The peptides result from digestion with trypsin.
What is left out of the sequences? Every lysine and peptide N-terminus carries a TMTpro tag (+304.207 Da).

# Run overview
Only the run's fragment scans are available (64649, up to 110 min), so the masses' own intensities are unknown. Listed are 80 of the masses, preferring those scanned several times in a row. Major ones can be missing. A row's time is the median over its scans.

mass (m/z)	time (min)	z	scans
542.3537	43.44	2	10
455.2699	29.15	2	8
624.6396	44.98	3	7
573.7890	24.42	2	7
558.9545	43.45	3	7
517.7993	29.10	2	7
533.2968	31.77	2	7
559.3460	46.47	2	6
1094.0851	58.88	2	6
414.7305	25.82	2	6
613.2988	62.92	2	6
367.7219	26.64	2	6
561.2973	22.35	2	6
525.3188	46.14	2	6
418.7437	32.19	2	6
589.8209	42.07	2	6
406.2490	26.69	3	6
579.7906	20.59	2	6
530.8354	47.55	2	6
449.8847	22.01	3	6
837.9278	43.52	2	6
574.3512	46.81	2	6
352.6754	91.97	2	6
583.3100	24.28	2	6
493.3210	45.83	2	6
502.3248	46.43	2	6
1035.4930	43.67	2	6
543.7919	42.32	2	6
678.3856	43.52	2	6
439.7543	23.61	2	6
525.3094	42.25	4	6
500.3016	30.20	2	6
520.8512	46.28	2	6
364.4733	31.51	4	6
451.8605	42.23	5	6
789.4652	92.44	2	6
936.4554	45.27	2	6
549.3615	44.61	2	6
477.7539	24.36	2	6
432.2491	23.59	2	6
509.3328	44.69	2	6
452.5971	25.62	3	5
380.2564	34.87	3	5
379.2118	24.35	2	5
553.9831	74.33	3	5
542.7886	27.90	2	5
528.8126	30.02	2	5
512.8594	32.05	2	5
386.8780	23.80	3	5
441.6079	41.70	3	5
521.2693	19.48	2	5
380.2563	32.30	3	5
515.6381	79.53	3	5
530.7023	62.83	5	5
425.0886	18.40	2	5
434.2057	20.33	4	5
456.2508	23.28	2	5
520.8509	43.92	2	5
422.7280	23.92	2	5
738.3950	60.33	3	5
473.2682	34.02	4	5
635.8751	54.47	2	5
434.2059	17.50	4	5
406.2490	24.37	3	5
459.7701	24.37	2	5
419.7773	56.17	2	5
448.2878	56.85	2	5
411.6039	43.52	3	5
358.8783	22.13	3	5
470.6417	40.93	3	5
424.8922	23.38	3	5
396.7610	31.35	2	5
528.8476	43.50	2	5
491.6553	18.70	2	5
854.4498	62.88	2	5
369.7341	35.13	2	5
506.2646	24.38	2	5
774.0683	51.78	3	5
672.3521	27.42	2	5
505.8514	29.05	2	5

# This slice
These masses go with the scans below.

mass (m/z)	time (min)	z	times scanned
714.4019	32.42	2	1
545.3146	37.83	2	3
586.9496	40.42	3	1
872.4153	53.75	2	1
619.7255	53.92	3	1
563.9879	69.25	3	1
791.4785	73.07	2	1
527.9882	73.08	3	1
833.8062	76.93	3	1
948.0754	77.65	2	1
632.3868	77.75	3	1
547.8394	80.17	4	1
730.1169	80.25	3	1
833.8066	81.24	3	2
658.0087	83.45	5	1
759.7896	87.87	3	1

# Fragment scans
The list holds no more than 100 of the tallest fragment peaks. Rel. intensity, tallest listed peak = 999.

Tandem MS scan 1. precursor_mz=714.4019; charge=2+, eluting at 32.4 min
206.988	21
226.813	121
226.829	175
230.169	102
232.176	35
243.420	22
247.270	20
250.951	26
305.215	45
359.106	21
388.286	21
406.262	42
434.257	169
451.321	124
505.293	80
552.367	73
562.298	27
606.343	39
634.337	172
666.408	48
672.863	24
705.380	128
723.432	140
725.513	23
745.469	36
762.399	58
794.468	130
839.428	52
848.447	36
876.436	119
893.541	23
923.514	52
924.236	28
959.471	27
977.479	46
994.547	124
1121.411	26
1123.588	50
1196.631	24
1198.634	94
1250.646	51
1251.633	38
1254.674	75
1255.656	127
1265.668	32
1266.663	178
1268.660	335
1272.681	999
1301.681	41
Sequence: EAEAGNTK (confidence 99%)
Peak annotations:
305.215 whole tag
406.262 a1
434.257 b1
451.321 y1
505.293 b2
552.367 y2
606.343 a3
634.337 b3
666.408 y3
705.380 b4
723.432 y4
762.399 b5
794.468 y5
848.447 a6
876.436 b6
923.514 y6
959.471 b7-18
977.479 b7
994.547 y7

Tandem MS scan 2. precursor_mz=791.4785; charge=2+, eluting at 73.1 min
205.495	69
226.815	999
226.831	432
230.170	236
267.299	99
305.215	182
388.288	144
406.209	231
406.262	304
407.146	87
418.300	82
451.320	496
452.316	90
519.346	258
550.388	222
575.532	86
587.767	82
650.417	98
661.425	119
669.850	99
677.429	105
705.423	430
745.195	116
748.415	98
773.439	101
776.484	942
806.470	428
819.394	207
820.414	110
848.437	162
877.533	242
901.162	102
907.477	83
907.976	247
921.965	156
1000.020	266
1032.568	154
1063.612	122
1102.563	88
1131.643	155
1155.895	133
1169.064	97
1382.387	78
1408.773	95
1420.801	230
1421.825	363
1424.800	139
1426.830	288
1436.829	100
Sequence: TLWTPEVK (confidence 99%)
Peak annotations:
305.215 whole tag
406.262 b1
451.320 y1
519.346 b2
550.388 y2
661.425 y3-18
677.429 a3
705.423 b3
776.484 y4
806.470 b4
877.533 y5
1032.568 b6
1063.612 y6
1131.643 b7

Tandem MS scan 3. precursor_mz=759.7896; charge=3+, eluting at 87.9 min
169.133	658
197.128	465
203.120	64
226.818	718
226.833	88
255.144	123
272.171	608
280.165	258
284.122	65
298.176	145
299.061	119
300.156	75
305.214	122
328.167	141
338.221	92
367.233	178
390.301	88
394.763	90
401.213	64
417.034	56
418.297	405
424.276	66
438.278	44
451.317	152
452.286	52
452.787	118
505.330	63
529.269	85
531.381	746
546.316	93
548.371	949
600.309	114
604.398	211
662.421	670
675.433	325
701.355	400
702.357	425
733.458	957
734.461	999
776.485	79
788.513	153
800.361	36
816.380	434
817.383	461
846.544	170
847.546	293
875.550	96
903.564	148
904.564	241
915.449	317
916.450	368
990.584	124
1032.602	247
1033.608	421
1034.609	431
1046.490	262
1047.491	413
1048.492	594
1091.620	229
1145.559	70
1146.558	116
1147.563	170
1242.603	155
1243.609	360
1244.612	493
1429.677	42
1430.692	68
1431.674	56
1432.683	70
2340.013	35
Sequence: SLVALSDTPVTILDPK (confidence 90%)
Peak annotations:
305.214 whole tag
451.317 y1
505.330 b2
548.371 y2
604.398 b3
675.433 b4
776.485 y4
788.513 b5
875.550 b6
990.584 b7
1091.620 b8

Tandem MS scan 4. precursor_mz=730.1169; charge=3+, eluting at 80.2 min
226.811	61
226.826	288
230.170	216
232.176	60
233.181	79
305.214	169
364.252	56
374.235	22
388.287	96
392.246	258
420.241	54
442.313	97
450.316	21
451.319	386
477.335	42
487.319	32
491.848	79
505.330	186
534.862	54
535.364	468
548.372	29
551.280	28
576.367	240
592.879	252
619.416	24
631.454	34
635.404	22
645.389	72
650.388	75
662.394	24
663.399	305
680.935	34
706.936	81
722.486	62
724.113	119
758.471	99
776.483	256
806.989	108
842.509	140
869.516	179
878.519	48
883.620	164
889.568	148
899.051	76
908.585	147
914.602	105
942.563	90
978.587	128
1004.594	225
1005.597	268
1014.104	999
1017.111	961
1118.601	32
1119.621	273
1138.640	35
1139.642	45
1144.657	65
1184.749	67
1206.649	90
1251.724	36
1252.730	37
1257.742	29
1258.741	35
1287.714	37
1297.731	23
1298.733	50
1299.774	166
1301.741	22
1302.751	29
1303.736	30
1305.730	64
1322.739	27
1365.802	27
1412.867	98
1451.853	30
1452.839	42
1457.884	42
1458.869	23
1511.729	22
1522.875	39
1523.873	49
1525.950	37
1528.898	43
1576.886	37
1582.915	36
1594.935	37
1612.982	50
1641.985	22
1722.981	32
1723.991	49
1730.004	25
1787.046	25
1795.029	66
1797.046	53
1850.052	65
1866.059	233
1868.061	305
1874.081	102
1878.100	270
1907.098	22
Sequence: SIASLIDDSVKK (confidence 99%)
Peak annotations:
305.214 whole tag
364.252 a1
392.246 b1
442.313 y2^2+
451.319 y1
477.335 a2
487.319 b2-18
491.848 y3^2+
505.330 b2
535.364 y4^2+
548.372 a3
576.367 b3
592.879 y5^2+
635.404 a4
645.389 b4-18
650.388 y6^2+
663.399 b4
706.936 y7^2+
724.113 precursor-18^3+
758.471 b5-18
776.483 b5
806.989 y9^2+
842.509 y10^2+
869.516 b11^2+
883.620 y2
889.568 b6
899.051 y11^2+
1004.594 b7
1005.597 b7 isotope
1119.621 b8
1184.749 y5
1206.649 b9
1287.714 b10-18
1299.774 y6
1305.730 b10
1412.867 y7
1525.950 y8
1612.982 y9

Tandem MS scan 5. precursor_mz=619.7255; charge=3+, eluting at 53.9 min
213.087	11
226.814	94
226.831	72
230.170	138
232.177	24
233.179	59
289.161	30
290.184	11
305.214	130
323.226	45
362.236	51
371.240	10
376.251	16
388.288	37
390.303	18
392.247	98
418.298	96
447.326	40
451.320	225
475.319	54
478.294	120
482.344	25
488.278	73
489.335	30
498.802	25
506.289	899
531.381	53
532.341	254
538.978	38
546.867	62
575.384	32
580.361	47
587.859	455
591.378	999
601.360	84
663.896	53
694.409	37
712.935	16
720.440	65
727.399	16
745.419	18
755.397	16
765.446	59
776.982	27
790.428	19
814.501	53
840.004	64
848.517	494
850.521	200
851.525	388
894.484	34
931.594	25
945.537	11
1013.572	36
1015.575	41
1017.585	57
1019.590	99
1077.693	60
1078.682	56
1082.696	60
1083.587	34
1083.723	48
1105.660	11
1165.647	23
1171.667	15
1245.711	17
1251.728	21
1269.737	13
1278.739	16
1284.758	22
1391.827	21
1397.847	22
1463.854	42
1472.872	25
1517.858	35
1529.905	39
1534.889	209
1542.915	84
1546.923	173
Sequence: LIKEANEK (confidence 55%); alternatively IIKEANEK (confidence 35%)
I/L variants: identical fragment masses.
Peak annotations, assuming the first:
305.214 whole tag
390.303 a1
418.298 b1
451.320 y1
482.344 b3^2+
531.381 b2
546.867 b4^2+
580.361 y2
663.896 y6^2+
694.409 y3
720.440 y7^2+
765.446 y4
894.484 y5

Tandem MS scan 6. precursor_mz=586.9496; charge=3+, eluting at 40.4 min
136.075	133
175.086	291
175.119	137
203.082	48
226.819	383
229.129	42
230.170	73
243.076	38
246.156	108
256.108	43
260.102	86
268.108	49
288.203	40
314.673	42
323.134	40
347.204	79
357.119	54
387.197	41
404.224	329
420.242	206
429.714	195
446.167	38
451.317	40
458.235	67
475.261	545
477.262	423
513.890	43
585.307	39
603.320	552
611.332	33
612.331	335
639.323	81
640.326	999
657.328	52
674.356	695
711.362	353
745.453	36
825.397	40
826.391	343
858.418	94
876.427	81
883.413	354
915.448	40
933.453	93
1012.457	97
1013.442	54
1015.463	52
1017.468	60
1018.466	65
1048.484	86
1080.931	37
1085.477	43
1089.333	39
Sequence: DGYADGW(+15.99)AQAGTAR (confidence 90%)
Peak annotations:
136.075 imm. Y
175.119 y1
229.129 y2-17
246.156 y2
260.102 GW(+15.99) internal
347.204 y3
387.197 y4-17
404.224 y4
420.242 b1
429.714 y8-18^2+
446.167 ADGW(+15.99) internal
458.235 y5-17
475.261 y5
477.262 b2
585.307 y6-18
603.320 y6
612.331 a3
640.326 b3
657.328 y7-17
674.356 y7
711.362 b4
826.391 b5
858.418 y8-18
876.427 y8
883.413 b6
915.448 y9-18
933.453 y9
1048.484 y10
1085.477 b7

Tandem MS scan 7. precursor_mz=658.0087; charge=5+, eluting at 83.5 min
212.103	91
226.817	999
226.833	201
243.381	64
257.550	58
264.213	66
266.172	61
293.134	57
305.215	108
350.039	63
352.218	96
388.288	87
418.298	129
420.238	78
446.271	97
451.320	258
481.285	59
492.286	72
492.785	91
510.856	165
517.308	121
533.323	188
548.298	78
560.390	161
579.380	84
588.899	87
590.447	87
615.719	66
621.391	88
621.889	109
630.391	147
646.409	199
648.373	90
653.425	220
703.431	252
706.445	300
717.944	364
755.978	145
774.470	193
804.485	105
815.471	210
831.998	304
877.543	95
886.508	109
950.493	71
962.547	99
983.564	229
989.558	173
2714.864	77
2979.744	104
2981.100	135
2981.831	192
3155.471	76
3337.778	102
Sequence: GIIKVGEEVEIVGIKETQK (confidence 98%)
Peak annotations:
305.215 whole tag
451.320 y1
510.856 b4^2+
560.390 b5^2+
579.380 y2
588.899 b6^2+
621.391 y5^2+
621.889 y5^2+ isotope
653.425 b7^2+
706.445 y7^2+
717.944 b8^2+
755.978 y8^2+
831.998 b10^2+
Likely co-fragmented peptide: DLLGATNPANALAGTLR, charge 3, m/z 658.04; its peaks: y4 446.271, y5 517.308, b2 533.323, y6 630.391, b3 646.409, b4 703.431, b5 774.470, y8 815.471, y9 886.508, y10 983.564, b7 989.558

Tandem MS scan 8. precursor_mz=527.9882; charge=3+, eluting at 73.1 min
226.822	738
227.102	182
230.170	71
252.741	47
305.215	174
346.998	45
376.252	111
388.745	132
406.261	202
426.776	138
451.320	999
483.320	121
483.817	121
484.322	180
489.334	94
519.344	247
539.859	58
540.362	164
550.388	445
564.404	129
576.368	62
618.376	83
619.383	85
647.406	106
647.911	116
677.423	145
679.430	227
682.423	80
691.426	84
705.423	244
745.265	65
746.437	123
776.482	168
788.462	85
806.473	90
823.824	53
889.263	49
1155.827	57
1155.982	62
The same neutral mass as scan 2, at another charge and at about the same time. Shared peaks include that scan's b1, b2, b3, b4, y1, y2 and y4.
Sequence: TLWTPEVK (confidence 99%)
Peak annotations:
227.102 PE internal
305.215 whole tag
388.745 y4^2+
406.261 b1
451.320 y1
519.344 b2
550.388 y2
677.423 a3
679.430 y3
705.423 b3
776.482 y4
788.462 b4-18
806.473 b4

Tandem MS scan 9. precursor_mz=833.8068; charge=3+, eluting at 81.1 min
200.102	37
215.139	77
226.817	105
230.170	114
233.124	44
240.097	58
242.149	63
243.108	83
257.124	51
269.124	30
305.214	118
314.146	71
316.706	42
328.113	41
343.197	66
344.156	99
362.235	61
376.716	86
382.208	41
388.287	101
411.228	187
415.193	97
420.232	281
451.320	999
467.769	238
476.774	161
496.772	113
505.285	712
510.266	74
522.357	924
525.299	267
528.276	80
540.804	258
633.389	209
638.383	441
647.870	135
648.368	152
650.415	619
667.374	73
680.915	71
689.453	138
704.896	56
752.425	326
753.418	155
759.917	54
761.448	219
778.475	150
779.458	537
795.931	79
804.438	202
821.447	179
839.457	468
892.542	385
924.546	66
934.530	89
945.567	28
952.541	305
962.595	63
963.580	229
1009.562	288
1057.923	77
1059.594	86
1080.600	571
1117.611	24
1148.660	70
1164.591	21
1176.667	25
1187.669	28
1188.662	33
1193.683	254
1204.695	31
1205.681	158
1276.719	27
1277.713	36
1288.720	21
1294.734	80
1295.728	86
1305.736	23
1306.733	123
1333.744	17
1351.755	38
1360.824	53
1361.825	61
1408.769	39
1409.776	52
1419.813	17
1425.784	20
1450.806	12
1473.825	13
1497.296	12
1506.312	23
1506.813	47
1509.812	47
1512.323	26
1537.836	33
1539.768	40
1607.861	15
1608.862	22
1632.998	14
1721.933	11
Sequence: GYINSLGALTGGQALQ(+0.98)QAK (confidence 95%)
Peak annotations:
200.102 QA internal
215.139 LT internal
242.149 LGA internal
243.108 GGQ internal
257.124 GQA internal
305.214 whole tag
314.146 GGQA internal
343.197 GALT internal
344.156 TGGQ internal
362.235 b1
451.320 y1
522.357 y2
525.299 b2
633.389 y3-17
638.383 b3
650.415 y3
752.425 b4
761.448 y4-18
779.458 y4
821.447 b5-18
839.457 b5
892.542 y5
924.546 a6
934.530 b6-18
952.541 b6
963.580 y6
1009.562 b7
1080.600 b8
1148.660 y8
1176.667 b9-17
1188.662 y9-17
1193.683 b9
1205.681 y9
1276.719 b10-18
1277.713 b10-17
1288.720 y10-18
1294.734 b10
1295.728 b10 isotope
1306.733 y10
1333.744 b11-18
1351.755 b11
1408.769 b12
1409.776 b12 isotope
1419.813 y11
1473.825 y12-17
1607.861 b14
1608.862 b14 isotope

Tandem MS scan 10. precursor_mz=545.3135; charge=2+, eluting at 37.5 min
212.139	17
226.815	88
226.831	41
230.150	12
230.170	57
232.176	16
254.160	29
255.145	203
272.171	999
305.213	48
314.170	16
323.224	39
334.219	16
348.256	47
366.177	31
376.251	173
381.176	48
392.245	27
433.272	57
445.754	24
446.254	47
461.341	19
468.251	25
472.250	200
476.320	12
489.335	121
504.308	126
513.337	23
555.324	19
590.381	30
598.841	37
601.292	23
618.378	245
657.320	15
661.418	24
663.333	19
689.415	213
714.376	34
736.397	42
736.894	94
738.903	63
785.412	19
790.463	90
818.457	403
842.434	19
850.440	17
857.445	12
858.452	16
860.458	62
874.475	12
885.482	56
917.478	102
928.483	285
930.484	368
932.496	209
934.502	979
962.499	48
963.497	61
Sequence: AIEAEPR (confidence 75%)
Peak annotations:
254.160 y2-18
255.145 y2-17
272.171 y2
305.213 whole tag
314.170 IEA internal
348.256 a1
376.251 b1
461.341 a2
472.250 y4
489.335 b2
590.381 a3
601.292 y5
618.378 b3
661.418 a4
689.415 b4
714.376 y6
790.463 a5
818.457 b5

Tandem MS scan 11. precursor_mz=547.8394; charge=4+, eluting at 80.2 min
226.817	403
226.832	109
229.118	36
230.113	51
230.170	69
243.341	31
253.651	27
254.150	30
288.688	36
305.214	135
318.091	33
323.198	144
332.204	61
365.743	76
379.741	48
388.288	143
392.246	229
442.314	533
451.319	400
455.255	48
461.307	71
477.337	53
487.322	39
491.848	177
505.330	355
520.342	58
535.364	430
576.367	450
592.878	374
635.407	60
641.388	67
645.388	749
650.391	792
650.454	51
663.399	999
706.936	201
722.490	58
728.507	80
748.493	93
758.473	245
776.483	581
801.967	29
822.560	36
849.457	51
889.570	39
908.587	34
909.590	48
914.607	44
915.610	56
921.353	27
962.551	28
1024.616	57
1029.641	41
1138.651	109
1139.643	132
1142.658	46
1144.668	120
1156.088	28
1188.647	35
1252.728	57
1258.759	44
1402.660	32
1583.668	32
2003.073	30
Same neutral mass as scan 4, at another charge and at about the same time. The peaks in common include that scan's b6, y1, y2^2+, y3^2+, y4^2+, y5^2+, y6^2+ and y7^2+.
Sequence: SIASLIDDSVKK (confidence 99%)
Peak annotations:
229.118 ID internal
305.214 whole tag
318.091 DDS internal
392.246 b1
442.314 y2^2+
451.319 y1
477.337 a2
487.322 b2-18
491.848 y3^2+
505.330 b2
535.364 y4^2+
576.367 b3
592.878 y5^2+
635.407 a4
641.388 y6-18^2+
645.388 b4-18
650.391 y6^2+
663.399 b4
706.936 y7^2+
748.493 a5
758.473 b5-18
776.483 b5
889.570 b6
1188.647 b9-18

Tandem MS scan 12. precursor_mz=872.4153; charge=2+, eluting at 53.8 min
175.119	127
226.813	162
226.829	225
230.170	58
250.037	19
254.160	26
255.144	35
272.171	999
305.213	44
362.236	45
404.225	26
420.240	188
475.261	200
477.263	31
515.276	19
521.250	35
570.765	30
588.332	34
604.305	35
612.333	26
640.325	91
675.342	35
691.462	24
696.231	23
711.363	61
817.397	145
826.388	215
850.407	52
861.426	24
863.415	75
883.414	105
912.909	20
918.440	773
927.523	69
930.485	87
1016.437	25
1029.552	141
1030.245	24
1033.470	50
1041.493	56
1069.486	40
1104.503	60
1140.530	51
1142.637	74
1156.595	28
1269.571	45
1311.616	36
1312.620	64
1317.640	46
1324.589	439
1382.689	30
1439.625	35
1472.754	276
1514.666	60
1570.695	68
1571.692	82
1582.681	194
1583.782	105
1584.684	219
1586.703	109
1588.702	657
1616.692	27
Relative to scan 6, this peptide measures about 15.01 Da lighter. The peaks in common include scan 6's b2, b3, b4, b5, b6, y1, y4 and y5. Moved by the same mass: scan 6's y8 to 861.426, y9 to 918.440, y10 to 1033.470.
Sequence: DGYADGWAQ(+0.98)AGTAR (confidence 99%)
Peak annotations:
175.119 y1
305.213 whole tag
404.225 y4
420.240 b1
475.261 y5
477.263 b2
604.305 y6
612.333 a3
640.325 b3
675.342 y7
711.363 b4
826.388 b5
861.426 y8
863.415 precursor-18^2+
883.414 b6
918.440 y9
1016.437 y10-17
1033.470 y10
1041.493 a7
1069.486 b7
1104.503 y11
1140.530 b8
1269.571 b9
1324.589 y13

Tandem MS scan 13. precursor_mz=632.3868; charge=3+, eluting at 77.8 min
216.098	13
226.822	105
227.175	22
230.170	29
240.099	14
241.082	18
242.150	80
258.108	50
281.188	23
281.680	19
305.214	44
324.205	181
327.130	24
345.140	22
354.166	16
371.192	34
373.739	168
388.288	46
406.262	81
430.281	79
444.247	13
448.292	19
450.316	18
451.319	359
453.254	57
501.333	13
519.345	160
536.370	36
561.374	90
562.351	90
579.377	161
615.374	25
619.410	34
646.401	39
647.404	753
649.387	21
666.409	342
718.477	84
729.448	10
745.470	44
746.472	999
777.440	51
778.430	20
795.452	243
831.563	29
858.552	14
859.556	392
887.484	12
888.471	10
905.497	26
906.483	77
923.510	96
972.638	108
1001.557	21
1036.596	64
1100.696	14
Sequence: TLQVILQESQK (confidence 99%)
Peak annotations:
216.098 SQ internal
227.175 IL internal
240.099 QE-18 internal
242.150 LQ internal
258.108 QE internal
281.680 y2-17^2+
305.214 whole tag
327.130 QES-18 internal
345.140 QES internal
371.192 LQE internal
406.262 b1
451.319 y1
453.254 y5-18^2+
501.333 b2-18
519.345 b2
562.351 y2-17
579.377 y2
619.410 a3
647.404 b3
649.387 y3-17
666.409 y3
718.477 a4
729.448 b4-17
746.472 b4
777.440 y4-18
778.430 y4-17
795.452 y4
831.563 a5
859.556 b5
905.497 y5-18
906.483 y5-17
923.510 y5
972.638 b6
1036.596 y6
1100.696 b7

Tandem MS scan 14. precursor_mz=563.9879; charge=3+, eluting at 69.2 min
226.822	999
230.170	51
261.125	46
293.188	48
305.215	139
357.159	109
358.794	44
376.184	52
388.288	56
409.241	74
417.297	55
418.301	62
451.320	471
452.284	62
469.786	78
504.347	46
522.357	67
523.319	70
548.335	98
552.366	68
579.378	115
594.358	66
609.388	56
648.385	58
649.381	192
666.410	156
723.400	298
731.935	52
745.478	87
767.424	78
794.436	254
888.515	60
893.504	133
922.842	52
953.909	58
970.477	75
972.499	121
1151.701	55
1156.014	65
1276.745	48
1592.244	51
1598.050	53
Sequence: FAAQ(+0.98)AVMGSAK (confidence 99%)
Peak annotations:
305.215 whole tag
451.320 y1
452.284 b1
504.347 y2-18
522.357 y2
523.319 b2
594.358 b3
609.388 y3
649.381 y4-17
666.410 y4
723.400 b4
794.436 b5
893.504 b6

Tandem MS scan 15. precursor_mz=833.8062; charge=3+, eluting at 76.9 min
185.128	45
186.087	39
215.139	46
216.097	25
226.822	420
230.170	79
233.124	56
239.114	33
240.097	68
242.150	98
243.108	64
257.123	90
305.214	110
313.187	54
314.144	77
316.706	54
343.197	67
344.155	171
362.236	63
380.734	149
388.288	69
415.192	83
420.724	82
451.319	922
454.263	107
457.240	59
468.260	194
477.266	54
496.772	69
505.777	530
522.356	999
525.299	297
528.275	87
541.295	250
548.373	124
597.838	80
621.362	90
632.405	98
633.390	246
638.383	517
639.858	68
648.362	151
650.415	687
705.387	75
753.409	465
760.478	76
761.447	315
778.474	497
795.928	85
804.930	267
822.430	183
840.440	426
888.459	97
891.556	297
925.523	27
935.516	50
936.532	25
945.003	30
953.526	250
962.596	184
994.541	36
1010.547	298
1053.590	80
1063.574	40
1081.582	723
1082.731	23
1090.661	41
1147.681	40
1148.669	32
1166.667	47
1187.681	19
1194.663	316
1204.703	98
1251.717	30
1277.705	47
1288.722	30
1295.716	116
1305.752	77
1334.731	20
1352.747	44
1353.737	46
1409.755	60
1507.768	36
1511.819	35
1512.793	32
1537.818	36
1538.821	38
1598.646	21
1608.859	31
The same precursor as scan 9, but 4 min earlier. A modification may sit on another residue here, which would move the fragments between the two sites. Shared peaks include that scan's b1, b2, b3, y1, y2 and y3.
Sequence: GYIN(+0.98)SLGALTGGQALQQAK (confidence 99%)
Peak annotations:
185.128 AL internal
186.087 GQ internal
215.139 LT internal
216.097 TGG internal
242.150 LQ internal
243.108 GGQ internal
257.123 QQ internal
305.214 whole tag
313.187 QAL internal
314.144 GGQA internal
343.197 GALT internal
344.155 TGGQ internal
362.236 b1
451.319 y1
522.356 y2
525.299 b2
632.405 y3-18
633.390 y3-17
638.383 b3
650.415 y3
753.409 b4
761.447 y4-17
778.474 y4
822.430 b5-18
840.440 b5
891.556 y5
935.516 b6-18
953.526 b6
962.596 y6
1010.547 b7
1053.590 a8
1063.574 b8-18
1081.582 b8
1090.661 y7
1147.681 y8
1166.667 a9
1194.663 b9
1204.703 y9
1277.705 b10-18
1288.722 y10-17
1295.716 b10
1305.752 y10
1334.731 b11-18
1352.747 b11
1409.755 b12
1537.818 b13
1538.821 b13 isotope
1608.859 b14

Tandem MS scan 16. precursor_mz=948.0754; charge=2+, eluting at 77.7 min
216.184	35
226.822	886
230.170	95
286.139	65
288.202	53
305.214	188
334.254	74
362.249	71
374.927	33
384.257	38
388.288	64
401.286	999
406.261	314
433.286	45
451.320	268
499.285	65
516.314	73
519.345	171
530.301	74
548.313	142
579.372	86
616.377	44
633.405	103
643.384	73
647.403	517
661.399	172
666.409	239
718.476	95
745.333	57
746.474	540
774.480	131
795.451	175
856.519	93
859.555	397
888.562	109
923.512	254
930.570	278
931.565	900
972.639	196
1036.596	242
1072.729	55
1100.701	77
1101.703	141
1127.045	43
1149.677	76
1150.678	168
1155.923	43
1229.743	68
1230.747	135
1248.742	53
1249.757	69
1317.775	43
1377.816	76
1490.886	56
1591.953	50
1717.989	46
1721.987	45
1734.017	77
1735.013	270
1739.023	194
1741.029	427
The same neutral mass as scan 13, at another charge and at about the same time. Recurring here: scan 13's b6, b7, y1, y2, y3, y4, y5 and y6.
Sequence: TLQVILQESQK (confidence 99%)
Peak annotations:
305.214 whole tag
406.261 b1
451.320 y1
519.345 b2
579.372 y2
647.403 b3
666.409 y3
718.476 a4
746.474 b4
795.451 y4
859.555 b5
923.512 y5
972.639 b6
1036.596 y6
1100.701 b7
1149.677 y7
1229.743 b8
1230.747 y8-18
1248.742 y8

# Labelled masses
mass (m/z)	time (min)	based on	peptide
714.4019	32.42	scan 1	EAEAGNTK
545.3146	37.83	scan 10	AIEAEPR (uncertain)
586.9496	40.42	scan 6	DGYADGW(+15.99)AQAGTAR
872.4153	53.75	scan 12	DGYADGWAQ(+0.98)AGTAR
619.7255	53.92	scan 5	LIKEANEK (I or L uncertain)
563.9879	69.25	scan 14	FAAQ(+0.98)AVMGSAK
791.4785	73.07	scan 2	TLWTPEVK
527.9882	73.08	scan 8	TLWTPEVK
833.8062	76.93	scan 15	GYIN(+0.98)SLGALTGGQALQQAK
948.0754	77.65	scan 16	TLQVILQESQK
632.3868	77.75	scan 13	TLQVILQESQK
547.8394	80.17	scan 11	SIASLIDDSVKK
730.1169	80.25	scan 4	SIASLIDDSVKK
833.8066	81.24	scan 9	GYINSLGALTGGQALQ(+0.98)QAK
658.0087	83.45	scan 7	GIIKVGEEVEIVGIKETQK
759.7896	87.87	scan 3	SLVALSDTPVTILDPK